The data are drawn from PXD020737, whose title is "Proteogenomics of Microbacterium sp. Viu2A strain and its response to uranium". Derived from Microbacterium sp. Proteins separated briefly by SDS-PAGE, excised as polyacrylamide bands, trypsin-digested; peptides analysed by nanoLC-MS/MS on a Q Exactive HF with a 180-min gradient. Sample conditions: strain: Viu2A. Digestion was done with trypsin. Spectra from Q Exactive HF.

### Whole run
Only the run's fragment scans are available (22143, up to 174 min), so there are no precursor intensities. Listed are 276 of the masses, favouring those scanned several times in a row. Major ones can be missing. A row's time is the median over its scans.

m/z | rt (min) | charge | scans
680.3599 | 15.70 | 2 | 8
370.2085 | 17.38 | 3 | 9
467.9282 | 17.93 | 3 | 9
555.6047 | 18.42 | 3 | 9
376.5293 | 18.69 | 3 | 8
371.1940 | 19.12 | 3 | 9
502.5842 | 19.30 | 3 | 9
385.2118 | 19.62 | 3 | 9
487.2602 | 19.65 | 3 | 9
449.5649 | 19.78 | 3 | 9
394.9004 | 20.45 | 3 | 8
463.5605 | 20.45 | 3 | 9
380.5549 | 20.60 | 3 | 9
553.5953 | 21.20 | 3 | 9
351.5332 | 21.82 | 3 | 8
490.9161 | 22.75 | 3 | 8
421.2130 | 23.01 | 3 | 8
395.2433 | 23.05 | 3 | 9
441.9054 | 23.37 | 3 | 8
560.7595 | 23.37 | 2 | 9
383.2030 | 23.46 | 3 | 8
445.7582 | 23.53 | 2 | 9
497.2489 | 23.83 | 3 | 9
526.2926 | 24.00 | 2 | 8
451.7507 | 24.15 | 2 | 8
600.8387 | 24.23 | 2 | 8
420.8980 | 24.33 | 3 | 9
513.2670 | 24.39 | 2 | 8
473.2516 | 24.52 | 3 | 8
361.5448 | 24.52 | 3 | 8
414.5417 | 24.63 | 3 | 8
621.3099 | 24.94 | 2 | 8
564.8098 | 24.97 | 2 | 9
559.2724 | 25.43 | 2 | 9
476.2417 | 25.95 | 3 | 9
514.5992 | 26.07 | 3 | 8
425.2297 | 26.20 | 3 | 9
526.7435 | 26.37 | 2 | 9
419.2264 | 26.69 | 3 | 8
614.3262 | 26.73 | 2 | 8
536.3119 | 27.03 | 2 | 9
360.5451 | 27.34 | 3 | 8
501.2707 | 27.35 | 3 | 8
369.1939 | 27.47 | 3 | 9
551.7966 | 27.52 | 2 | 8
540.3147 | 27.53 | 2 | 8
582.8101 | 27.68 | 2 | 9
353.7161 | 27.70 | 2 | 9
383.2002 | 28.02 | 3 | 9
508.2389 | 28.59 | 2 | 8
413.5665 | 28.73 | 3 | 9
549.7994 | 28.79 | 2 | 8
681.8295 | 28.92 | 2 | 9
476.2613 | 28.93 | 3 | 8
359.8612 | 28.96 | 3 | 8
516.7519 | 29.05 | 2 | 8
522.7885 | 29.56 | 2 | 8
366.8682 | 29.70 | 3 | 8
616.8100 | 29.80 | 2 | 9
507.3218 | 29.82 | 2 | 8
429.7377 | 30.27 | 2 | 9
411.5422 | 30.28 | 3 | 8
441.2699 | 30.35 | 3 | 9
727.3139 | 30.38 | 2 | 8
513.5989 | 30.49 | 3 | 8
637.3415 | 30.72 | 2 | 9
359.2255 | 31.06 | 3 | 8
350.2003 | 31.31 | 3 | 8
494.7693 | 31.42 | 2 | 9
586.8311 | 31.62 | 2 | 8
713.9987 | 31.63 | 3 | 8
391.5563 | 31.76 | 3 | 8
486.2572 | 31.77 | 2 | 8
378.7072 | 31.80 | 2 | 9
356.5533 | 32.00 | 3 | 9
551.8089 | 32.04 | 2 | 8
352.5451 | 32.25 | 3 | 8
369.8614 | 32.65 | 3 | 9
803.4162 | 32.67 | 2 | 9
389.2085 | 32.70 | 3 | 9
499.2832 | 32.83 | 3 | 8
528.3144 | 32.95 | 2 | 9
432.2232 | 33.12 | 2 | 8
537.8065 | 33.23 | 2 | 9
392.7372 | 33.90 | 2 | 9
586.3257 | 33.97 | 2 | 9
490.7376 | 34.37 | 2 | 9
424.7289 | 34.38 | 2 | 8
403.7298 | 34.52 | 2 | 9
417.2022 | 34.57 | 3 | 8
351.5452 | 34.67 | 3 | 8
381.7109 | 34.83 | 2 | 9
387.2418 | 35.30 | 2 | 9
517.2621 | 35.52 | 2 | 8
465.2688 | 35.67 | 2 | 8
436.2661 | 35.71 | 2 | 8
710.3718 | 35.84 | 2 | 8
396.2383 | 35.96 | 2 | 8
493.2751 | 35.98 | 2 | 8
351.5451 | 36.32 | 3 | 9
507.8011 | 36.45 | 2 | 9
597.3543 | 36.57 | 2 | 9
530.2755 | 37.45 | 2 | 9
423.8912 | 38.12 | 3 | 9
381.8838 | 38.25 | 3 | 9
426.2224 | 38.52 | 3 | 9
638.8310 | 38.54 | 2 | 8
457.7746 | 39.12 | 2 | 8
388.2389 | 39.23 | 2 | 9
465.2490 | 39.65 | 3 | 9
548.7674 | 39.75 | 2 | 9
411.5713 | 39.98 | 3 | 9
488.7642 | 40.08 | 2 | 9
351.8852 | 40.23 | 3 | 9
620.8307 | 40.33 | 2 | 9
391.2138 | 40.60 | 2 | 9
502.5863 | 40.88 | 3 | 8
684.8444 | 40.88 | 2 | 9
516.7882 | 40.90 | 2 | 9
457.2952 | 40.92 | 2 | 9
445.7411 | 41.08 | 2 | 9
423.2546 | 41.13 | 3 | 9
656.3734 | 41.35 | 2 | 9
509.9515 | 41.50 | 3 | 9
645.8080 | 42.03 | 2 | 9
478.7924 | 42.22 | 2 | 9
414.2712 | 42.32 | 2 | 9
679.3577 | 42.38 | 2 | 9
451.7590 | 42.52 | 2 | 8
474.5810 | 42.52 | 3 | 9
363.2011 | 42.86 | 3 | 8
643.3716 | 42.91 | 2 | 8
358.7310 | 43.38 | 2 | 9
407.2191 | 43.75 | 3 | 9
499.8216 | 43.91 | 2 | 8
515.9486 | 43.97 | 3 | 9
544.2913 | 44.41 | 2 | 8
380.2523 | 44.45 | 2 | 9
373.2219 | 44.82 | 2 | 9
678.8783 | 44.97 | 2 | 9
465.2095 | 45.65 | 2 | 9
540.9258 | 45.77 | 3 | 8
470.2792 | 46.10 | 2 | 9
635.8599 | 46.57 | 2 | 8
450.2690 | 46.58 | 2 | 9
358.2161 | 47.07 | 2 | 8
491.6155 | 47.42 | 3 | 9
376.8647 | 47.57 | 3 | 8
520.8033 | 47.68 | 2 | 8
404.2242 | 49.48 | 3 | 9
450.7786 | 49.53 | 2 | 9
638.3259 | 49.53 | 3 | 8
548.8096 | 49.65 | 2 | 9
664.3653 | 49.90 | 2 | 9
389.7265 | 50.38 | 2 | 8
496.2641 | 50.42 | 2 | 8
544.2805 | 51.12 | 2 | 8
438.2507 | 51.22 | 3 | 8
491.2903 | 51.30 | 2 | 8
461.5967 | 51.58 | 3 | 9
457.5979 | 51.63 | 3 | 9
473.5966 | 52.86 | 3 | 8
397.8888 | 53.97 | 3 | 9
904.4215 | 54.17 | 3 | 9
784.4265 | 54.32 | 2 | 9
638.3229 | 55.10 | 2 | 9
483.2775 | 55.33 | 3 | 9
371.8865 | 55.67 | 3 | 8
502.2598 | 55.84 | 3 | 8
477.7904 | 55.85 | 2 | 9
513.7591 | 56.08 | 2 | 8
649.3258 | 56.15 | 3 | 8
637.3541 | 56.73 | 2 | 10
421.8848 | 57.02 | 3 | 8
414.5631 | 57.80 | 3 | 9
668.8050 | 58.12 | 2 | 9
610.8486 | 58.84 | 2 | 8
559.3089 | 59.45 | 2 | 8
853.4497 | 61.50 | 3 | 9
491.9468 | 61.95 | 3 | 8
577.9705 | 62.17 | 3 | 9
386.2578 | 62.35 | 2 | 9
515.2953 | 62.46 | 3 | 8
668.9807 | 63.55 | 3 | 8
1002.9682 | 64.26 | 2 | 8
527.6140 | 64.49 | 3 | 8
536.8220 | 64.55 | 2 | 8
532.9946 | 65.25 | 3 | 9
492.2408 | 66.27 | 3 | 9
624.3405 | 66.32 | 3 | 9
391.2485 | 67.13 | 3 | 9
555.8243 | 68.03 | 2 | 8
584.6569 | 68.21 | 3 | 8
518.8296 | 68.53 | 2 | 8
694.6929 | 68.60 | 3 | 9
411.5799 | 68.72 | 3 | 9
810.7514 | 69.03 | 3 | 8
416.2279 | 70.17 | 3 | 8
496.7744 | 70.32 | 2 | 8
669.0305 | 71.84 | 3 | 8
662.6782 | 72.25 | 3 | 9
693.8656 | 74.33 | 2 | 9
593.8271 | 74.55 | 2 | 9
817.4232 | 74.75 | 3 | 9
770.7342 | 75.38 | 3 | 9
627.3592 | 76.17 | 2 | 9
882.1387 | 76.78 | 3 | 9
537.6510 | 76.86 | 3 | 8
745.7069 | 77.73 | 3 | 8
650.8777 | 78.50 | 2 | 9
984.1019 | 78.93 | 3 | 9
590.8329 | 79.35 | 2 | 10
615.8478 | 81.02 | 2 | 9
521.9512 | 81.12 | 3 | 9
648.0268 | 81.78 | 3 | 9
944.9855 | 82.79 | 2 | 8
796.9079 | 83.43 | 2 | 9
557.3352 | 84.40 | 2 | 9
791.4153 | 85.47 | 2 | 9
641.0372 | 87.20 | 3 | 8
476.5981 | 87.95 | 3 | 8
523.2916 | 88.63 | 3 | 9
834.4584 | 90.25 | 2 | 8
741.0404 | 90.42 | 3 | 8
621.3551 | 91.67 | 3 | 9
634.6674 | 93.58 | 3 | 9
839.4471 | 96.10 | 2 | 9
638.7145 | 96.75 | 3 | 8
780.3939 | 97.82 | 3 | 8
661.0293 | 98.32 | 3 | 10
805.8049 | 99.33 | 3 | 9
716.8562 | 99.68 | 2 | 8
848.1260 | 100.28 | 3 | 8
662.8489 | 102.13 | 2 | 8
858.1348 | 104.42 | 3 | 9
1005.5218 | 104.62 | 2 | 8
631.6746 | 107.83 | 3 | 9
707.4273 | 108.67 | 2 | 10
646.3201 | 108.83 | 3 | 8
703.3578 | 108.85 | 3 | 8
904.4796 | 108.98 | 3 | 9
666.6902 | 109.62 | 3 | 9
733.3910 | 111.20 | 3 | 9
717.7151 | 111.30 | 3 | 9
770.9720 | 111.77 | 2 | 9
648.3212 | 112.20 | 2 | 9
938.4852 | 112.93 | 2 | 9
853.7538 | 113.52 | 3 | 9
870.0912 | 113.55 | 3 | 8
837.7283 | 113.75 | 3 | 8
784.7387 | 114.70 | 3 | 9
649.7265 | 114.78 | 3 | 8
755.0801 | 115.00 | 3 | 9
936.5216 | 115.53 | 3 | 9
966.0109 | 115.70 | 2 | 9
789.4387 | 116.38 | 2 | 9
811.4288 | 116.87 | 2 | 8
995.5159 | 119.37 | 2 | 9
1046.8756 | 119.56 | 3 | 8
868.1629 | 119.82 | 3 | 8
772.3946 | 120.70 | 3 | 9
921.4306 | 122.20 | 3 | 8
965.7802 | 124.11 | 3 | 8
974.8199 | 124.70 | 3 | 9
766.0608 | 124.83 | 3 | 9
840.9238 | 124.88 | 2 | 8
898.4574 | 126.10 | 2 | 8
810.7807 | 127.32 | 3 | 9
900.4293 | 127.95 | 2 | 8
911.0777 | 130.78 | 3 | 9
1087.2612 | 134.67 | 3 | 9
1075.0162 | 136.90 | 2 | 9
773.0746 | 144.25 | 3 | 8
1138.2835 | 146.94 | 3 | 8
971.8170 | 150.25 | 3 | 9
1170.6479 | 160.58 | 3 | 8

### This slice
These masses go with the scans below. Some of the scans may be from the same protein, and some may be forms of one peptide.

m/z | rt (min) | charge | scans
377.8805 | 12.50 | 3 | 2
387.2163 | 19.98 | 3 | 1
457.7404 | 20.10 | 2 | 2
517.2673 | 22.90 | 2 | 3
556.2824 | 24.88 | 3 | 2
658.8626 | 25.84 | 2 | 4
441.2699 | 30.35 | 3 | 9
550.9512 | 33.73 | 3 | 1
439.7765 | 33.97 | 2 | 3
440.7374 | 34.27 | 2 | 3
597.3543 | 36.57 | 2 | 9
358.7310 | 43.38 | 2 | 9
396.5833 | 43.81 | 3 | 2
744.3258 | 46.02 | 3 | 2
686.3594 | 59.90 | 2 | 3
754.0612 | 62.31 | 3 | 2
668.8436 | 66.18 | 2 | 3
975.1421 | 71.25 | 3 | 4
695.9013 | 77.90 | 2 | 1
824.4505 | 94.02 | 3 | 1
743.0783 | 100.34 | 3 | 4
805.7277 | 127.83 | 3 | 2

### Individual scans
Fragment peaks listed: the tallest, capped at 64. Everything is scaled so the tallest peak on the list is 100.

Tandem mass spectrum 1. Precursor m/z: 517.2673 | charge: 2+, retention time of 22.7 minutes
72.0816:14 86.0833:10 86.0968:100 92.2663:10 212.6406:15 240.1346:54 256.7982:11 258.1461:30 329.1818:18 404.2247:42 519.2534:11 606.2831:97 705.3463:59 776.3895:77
Identified fragments:
72.0816 → immonium V
86.0968 → immonium L/I
240.1346 → b3-H2O+
258.1461 → b3+
329.1818 → b4+
404.2247 → y4+
519.2534 → y5+
606.2831 → y6+
705.3463 → y7+
776.3895 → y8+
Shortlist: {"GSIAVSDGATR": 0.99}

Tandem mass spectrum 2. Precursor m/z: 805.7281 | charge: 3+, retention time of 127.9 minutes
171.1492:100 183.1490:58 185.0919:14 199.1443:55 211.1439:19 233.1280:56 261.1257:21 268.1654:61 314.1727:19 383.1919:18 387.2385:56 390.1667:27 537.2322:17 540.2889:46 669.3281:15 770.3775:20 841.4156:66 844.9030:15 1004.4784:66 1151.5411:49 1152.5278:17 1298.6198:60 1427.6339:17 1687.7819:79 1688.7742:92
Identified fragments:
171.1492 → a2+
183.1490 → PL-CO internal
199.1443 → b2+
211.1439 → PL internal
233.1280 → PY-CO internal
261.1257 → PY internal
268.1654 → PLG internal
314.1727 → b3+
383.1919 → DPLG internal
390.1667 → PYE internal
537.2322 → FPYE internal
540.2889 → y4+
669.3281 → y5+
770.3775 → y6+
841.4156 → y7+
1004.4784 → y8+
1151.5411 → y9+
1298.6198 → y10+
1427.6339 → y11+
1687.7819 → y13+
1688.7742 → y13+ isotope
Shortlist: {"VVDPLGFPYEFFYATEHVER": 0.99}

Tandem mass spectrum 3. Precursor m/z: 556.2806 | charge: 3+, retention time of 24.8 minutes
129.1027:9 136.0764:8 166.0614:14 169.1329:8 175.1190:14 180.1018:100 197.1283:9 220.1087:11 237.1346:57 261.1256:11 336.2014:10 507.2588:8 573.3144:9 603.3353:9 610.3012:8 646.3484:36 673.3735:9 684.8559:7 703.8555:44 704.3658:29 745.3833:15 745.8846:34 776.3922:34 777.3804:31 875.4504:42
Identified fragments:
175.1190 → y1+
197.1283 → b2-CH4SO+
261.1256 → b2+
646.3484 → y11++
703.8555 → y12++
745.3833 → y13-CH4SO++
777.3804 → y13++
Shortlist: {"IM(+15.99)DSAGRVEKFNQR": 0.90}

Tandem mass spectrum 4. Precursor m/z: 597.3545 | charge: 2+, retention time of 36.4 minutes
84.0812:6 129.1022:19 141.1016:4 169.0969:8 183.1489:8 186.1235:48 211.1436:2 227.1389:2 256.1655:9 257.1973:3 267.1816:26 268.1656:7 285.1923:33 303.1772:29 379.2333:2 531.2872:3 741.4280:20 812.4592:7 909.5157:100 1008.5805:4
Identified fragments:
84.0812 → immonium K-NH3
169.0969 → b2-NH3+
183.1489 → PI-CO internal
186.1235 → b2+
211.1436 → PI internal
257.1973 → a3+
267.1816 → b3-H2O+
268.1656 → b3-NH3+
285.1923 → b3+
303.1772 → y2+
379.2333 → PAPI internal
531.2872 → y4+
741.4280 → y6+
812.4592 → y7+
909.5157 → y8+
1008.5805 → y9+
Shortlist: {"GKVPAPIIDQR": 0.99}

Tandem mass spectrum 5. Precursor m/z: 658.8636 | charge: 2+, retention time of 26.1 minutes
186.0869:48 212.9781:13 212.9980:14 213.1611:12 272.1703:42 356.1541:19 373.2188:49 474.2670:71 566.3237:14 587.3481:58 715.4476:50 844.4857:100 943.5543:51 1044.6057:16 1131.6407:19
Identified fragments:
186.0869 → b2+
356.1541 → b4-H2O+
373.2188 → y3+
474.2670 → y4+
566.3237 → y10++
587.3481 → y5+
715.4476 → y6+
844.4857 → y7+
943.5543 → y8+
1044.6057 → y9+
1131.6407 → y10+
Shortlist: {"ANSTVEKLTPTR": 0.99}

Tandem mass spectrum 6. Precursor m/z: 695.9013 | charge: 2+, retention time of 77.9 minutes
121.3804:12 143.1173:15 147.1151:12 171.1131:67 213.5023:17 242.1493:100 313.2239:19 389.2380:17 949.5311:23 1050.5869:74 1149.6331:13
Identified fragments:
143.1173 → a2+
147.1151 → y1+
171.1131 → b2+
242.1493 → b3+
389.2380 → y3+
949.5311 → y9+
1050.5869 → y10+
1149.6331 → y11+
Shortlist: {"LGAVTGAYVAVIEK": 0.90}

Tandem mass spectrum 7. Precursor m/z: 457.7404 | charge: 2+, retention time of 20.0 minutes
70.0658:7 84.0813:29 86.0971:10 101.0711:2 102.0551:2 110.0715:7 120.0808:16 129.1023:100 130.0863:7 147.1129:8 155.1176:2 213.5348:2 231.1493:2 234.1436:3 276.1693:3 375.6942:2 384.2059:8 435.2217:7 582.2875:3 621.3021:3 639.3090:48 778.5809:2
Identified fragments:
84.0813 → immonium K-NH3
120.0808 → immonium F
129.1023 → y1-H2O+
130.0863 → y1-NH3+
147.1129 → y1+
234.1436 → y2+
276.1693 → b2+
375.6942 → y8-NH3++
384.2059 → y8++
435.2217 → y5+
582.2875 → y6+
621.3021 → y7-H2O+
639.3090 → y7+
Shortlist: {"FKGFGGSSK": 0.99}

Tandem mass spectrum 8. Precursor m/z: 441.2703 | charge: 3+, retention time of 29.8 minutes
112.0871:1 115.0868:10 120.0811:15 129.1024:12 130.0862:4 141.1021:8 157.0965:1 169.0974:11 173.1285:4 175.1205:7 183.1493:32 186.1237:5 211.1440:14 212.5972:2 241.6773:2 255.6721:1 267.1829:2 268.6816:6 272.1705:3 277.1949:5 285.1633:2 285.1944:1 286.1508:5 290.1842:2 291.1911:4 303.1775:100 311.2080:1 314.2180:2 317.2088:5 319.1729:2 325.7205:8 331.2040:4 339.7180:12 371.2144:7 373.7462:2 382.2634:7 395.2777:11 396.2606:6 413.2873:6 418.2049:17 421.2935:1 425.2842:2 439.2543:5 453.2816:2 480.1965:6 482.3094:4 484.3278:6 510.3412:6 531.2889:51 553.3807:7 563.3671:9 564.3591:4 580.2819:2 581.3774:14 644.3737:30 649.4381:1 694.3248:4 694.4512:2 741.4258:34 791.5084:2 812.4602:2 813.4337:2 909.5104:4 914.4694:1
Relative to scan 4, this peptide measures about 128.09 Da heavier. Recurring here: that scan's y2+, y4+, y6+, y7+ and y8+. Shifted by that mass: that scan's b2+ to 314.2180 (b3+ here), b3+ to 413.2873 (b4+ here).
Identified fragments:
112.0871 → immonium R-NH3
169.0974 → b2-NH3+
175.1205 → y1+
183.1493 → PI-CO internal
186.1237 → b2+
211.1440 → PI internal
255.6721 → b5++
285.1944 → GKV internal
286.1508 → y2-NH3+
291.1911 → b6++
303.1775 → y2+
314.2180 → b3+
331.2040 → b7-NH3++
339.7180 → b7++
371.2144 → y6++
395.2777 → b4-H2O+
396.2606 → b8++
413.2873 → b4+
418.2049 → y3+
439.2543 → PIID internal
510.3412 → b5+
531.2889 → y4+
553.3807 → a6+
563.3671 → b6-H2O+
581.3774 → b6+
644.3737 → y5+
741.4258 → y6+
791.5084 → b8+
812.4602 → y7+
909.5104 → y8+
Shortlist: {"KGKVPAPIIDQR": 0.99}

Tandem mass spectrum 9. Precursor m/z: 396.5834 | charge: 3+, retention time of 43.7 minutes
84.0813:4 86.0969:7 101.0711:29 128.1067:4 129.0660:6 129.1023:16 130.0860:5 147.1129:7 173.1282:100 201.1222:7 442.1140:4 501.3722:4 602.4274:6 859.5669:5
Identified fragments:
84.0813 → immonium K-NH3
86.0969 → immonium L/I
101.0711 → GA-CO internal
129.0660 → GA internal
129.1023 → y1-H2O+
130.0860 → y1-NH3+
147.1129 → y1+
173.1282 → a2+
201.1222 → b2+
501.3722 → y4+
602.4274 → y5+
859.5669 → y8+
Shortlist: {"TVGAGTVTKILK": 0.45, "TVGAGTVTKIIK": 0.45}

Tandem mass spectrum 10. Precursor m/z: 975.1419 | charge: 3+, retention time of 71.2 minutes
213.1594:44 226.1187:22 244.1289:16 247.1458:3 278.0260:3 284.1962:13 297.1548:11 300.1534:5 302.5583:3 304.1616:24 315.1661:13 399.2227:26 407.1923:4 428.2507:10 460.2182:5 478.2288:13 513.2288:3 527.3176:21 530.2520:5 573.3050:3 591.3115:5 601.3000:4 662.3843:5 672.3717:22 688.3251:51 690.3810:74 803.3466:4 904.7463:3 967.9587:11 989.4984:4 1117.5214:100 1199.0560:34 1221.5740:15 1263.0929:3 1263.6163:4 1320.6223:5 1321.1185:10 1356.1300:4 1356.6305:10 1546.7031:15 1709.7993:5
Identified fragments:
213.1594 → b2+
244.1289 → DK internal
284.1962 → b3+
300.1534 → LAD internal
304.1616 → y2+
315.1661 → ADK internal
399.2227 → b4+
407.1923 → DKY internal
428.2507 → LADK internal
478.2288 → ADKY internal
513.2288 → y4-NH3+
527.3176 → b5+
530.2520 → y4+
601.3000 → y5+
662.3843 → a6+
672.3717 → b6-H2O+
688.3251 → y6+
690.3810 → b6+
803.3466 → y7+
967.9587 → y17++
989.4984 → b9+
1117.5214 → y20++
1199.0560 → y21++
1221.5740 → y11+
1263.0929 → y22++
1320.6223 → y23++
1321.1185 → y23++ isotope
1356.1300 → y24++
1356.6305 → y24++ isotope
Shortlist: {"VLADKYPSDTNVQRDFASIDSAPEER": 0.90}

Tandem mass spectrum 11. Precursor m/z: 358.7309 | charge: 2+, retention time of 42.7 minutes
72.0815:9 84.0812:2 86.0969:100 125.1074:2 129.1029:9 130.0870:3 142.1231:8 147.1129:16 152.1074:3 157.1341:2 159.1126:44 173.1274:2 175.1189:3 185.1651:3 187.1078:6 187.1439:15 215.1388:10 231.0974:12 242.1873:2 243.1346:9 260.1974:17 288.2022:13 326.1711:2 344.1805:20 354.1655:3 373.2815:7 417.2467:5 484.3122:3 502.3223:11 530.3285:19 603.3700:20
Identified fragments: nothing assigned
Shortlist: unknown

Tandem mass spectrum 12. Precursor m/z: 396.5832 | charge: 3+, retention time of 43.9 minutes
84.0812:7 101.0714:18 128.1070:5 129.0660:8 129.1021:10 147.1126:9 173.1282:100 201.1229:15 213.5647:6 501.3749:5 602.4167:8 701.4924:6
Identified fragments:
84.0812 → immonium K-NH3
101.0714 → GA-CO internal
129.0660 → GA internal
129.1021 → y1-H2O+
147.1126 → y1+
173.1282 → a2+
201.1229 → b2+
501.3749 → y4+
602.4167 → y5+
701.4924 → y6+
Shortlist: {"TVGAGTVTKILK": 0.45, "TVGAGTVTKIIK": 0.45}

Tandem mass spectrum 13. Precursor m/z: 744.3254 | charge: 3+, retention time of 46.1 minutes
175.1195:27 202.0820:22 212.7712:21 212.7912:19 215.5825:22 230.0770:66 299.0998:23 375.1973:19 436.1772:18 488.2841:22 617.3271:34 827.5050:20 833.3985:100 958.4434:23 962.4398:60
Identified fragments:
175.1195 → y1+
202.0820 → a2+
230.0770 → b2+
299.0998 → b3-H2O+
375.1973 → y3+
488.2841 → y4+
617.3271 → y5+
833.3985 → y7+
962.4398 → y8+
Shortlist: {"NDSAAHRDDWTESEELAER": 0.90}

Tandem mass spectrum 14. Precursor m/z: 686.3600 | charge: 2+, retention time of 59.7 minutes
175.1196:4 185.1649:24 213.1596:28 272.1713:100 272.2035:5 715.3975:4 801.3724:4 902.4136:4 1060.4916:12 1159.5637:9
Identified fragments:
175.1196 → y1+
185.1649 → a2+
213.1596 → b2+
272.1713 → y2+
801.3724 → y7+
902.4136 → y8+
1060.4916 → y10+
1159.5637 → y11+
Shortlist: {"VLVGTTDIDADPR": 0.99}

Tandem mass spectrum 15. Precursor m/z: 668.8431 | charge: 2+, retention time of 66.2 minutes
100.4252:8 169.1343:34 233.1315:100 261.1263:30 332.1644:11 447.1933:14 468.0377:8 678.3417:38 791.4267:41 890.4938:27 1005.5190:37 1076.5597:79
Identified fragments:
233.1315 → a2+
261.1263 → b2+
332.1644 → b3+
447.1933 → b4+
678.3417 → y6+
791.4267 → y7+
890.4938 → y8+
1005.5190 → y9+
1076.5597 → y10+
Shortlist: {"M(+15.99)IADVLAETTTR": 0.90}

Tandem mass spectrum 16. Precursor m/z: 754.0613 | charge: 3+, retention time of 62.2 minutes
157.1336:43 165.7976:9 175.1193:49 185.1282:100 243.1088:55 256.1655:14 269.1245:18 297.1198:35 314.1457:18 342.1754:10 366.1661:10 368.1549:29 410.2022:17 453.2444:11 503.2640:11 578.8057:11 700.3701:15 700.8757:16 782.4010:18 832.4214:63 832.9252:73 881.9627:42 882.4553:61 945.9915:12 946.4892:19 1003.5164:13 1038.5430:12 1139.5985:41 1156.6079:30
Identified fragments:
157.1336 → a2+
175.1193 → y1+
185.1282 → b2+
243.1088 → ANG internal
256.1655 → b3+
314.1457 → AANG internal
342.1754 → NGAV internal
366.1661 → TYT internal
410.2022 → b5-NH3+
503.2640 → y4+
578.8057 → y11++
700.3701 → y14++
700.8757 → y14++ isotope
832.4214 → y16++
832.9252 → y16++ isotope
881.9627 → y17++
945.9915 → y19++
946.4892 → y19++ isotope
1038.5430 → y21++
1139.5985 → y11-NH3+
1156.6079 → y11+
Shortlist: {"IAANGAVTYTAAPAALTAEGRDR": 0.90}

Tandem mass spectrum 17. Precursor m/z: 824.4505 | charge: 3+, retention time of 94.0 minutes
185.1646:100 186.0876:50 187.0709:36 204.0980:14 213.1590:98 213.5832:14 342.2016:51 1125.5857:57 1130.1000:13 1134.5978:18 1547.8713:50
Identified fragments:
185.1646 → a2+
186.0876 → y2-H2O+
187.0709 → y2-NH3+
204.0980 → y2+
213.1590 → b2+
342.2016 → b3+
1125.5857 → y10+
1130.1000 → y21++
1134.5978 → b11+
1547.8713 → y14+
Shortlist: {"VLEVMAGSHPIVLPERPEVTLQG": 0.90}

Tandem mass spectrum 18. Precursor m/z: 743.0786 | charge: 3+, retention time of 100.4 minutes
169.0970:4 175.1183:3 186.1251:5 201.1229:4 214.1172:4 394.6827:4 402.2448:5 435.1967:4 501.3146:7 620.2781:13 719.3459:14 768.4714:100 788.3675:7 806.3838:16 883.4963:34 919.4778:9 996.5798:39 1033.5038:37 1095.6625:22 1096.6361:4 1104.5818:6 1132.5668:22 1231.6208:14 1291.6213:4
Identified fragments:
169.0970 → PA internal
175.1183 → y1+
186.1251 → NV-CO internal
201.1229 → SL internal
214.1172 → NV internal
394.6827 → b7-H2O++
402.2448 → y4+
435.1967 → b3+
501.3146 → y5+
620.2781 → b5+
719.3459 → b6+
768.4714 → y8+
788.3675 → b7-H2O+
806.3838 → b7+
883.4963 → y9+
996.5798 → y10+
1033.5038 → b9+
1104.5818 → a10+
1132.5668 → b10+
Shortlist: {"RYDGQVSLNVVIDPAVVGGLR": 0.99}

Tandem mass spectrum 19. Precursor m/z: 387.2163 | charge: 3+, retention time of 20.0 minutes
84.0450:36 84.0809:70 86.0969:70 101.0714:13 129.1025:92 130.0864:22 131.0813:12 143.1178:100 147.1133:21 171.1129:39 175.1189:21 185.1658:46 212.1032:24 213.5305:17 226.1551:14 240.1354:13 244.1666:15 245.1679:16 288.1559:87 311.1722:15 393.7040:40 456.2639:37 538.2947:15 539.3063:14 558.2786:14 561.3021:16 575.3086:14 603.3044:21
Identified fragments:
84.0450 → immonium Q-NH3
84.0809 → immonium K-NH3
101.0714 → immonium Q
129.1025 → y1-H2O+
130.0864 → y1-NH3+
147.1133 → y1+
288.1559 → b4++
311.1722 → PNV internal
393.7040 → b6++
558.2786 → b4-NH3+
575.3086 → b4+
Shortlist: {"RRFDPNVQK": 0.90}

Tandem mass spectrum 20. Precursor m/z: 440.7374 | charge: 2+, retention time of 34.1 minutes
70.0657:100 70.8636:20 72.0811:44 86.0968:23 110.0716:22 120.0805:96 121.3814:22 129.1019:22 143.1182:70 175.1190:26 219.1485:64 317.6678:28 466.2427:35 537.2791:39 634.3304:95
Identified fragments:
70.0657 → immonium P
72.0811 → immonium V
120.0805 → immonium F
175.1190 → y1+
219.1485 → a2+
317.6678 → y5++
466.2427 → y3+
537.2791 → y4+
634.3304 → y5+
Shortlist: {"FVPAYQR": 0.99}

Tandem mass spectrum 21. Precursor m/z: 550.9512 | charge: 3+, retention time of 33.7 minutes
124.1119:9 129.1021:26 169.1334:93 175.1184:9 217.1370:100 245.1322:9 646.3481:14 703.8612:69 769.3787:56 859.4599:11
Relative to scan 3, the neutral mass is about 15.99 Da lighter. Shared peaks include scan 3's y1+, y11++ and y12++. Moved by the same mass, divided by the ion's charge: scan 3's b2+ to 245.1322, y13++ to 769.3787.
Identified fragments:
175.1184 → y1+
217.1370 → a2+
245.1322 → b2+
646.3481 → y11++
703.8612 → y12++
769.3787 → y13++
Shortlist: {"IMDSAGRVEKFNQR": 0.90}

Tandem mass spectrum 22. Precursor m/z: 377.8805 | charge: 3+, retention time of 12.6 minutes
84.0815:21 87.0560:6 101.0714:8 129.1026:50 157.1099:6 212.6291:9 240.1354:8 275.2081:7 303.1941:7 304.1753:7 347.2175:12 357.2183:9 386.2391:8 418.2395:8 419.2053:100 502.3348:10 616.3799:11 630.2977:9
Identified fragments:
84.0815 → immonium K-NH3
87.0560 → immonium N
101.0714 → immonium Q
129.1026 → y1-H2O+
275.2081 → y2+
304.1753 → b2+
357.2183 → y6++
386.2391 → y3-NH3+
419.2053 → b3+
502.3348 → y4+
616.3799 → y5+
630.2977 → b5+
Shortlist: {"RFDPNVQKK": 0.99}

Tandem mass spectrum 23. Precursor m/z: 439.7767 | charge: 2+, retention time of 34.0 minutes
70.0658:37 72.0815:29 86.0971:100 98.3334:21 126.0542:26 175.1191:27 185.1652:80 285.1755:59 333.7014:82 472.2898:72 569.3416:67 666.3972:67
Identified fragments:
70.0658 → immonium P
72.0815 → immonium V
86.0971 → immonium L/I
175.1191 → y1+
185.1652 → a2+
285.1755 → y5++
333.7014 → y6++
472.2898 → y4+
569.3416 → y5+
666.3972 → y6+
Shortlist: {"IVPPPVTR": 0.99}

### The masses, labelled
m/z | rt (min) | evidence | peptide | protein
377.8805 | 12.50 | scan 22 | RFDPNVQKK | rpmB
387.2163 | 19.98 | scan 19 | RRFDPNVQK | rpmB
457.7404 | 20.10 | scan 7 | FKGFGGSSK | rpmE2
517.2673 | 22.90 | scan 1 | GSIAVSDGATR | Htaa domain-containing protein (A0AAD3X0I5)
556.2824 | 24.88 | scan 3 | IM(+15.99)DSAGRVEKFNQR | rpmE2
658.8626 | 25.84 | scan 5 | ANSTVEKLTPTR | tig
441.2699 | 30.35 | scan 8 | KGKVPAPIIDQR | tig
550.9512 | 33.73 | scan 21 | IMDSAGRVEKFNQR | rpmE2
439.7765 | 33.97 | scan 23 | IVPPPVTR | AI-2E family transporter (A0AAD4A075)
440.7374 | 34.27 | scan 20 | FVPAYQR | AI-2E family transporter (A0AAD4A075)
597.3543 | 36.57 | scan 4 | GKVPAPIIDQR | tig
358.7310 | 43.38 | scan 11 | unassigned | -
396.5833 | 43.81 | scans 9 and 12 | TVGAGTVTKILK (I or L uncertain) | tuf
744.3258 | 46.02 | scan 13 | NDSAAHRDDWTESEELAER | Glyceraldehyde-3-phosphate dehydrogenase (A0AAD3ZZN4)
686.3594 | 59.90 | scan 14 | VLVGTTDIDADPR | Glycerol-3-phosphate dehydrogenase/oxidase (A0AAD3X6D5)
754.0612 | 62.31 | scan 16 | IAANGAVTYTAAPAALTAEGRDR | Htaa domain-containing protein (A0AAD3X0I5)
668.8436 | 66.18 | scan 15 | M(+15.99)IADVLAETTTR | frr
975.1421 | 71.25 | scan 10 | VLADKYPSDTNVQRDFASIDSAPEER | tuf
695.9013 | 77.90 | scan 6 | LGAVTGAYVAVIEK | Htaa domain-containing protein (A0AAD3X0I5)
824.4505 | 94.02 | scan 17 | VLEVMAGSHPIVLPERPEVTLQG | Glyceraldehyde-3-phosphate dehydrogenase (A0AAD3ZZN4)
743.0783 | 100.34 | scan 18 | RYDGQVSLNVVIDPAVVGGLR | atpH
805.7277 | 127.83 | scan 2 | VVDPLGFPYEFFYATEHVER | hpaD

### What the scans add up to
- Scans 1, 6 and 16: 3 peptides of Htaa domain-containing protein (F6W70_11720, A0AAD3X0I5, Microbacterium maritypicum). These scans cover residues 658-671, 909-919 and 999-1021 of its 1398 residues.
- Scans 3, 7 and 21: 2 peptides of Large ribosomal subunit protein bL31B (rpmE2, A0A4Y4B7S2, Microbacterium maritypicum). These scans cover residues 63-85 of its 85 residues.
- Scans 4, 5 and 8: 3 peptides of Trigger factor (tig, A0AAD3X5Z6, Microbacterium maritypicum). These scans cover residues 2-13 and 47-58 of its 489 residues.
- Scans 9, 10 and 12: 2 peptides of Elongation factor Tu (tuf, A0ACD4B3X4, Microbacterium maritypicum). These scans cover residues 35-60 and 385-396 of its 396 residues.
- Scans 13 and 17: 2 peptides of Glyceraldehyde-3-phosphate dehydrogenase (F6W70_04825, A0AAD3ZZN4, Microbacterium maritypicum). These scans cover residues 2-20 and 460-482 of its 482 residues.
- Scans 19 and 22: 2 peptides of 50S ribosomal protein L28 (rpmB, A0ACD4B566, Microbacterium maritypicum). These scans cover residues 27-36 of its 78 residues.
- Scans 20 and 23: 2 peptides of AI-2E family transporter (F6W70_08980, A0AAD4A075, Microbacterium maritypicum). These scans cover residues 212-218 and 375-382 of its 382 residues.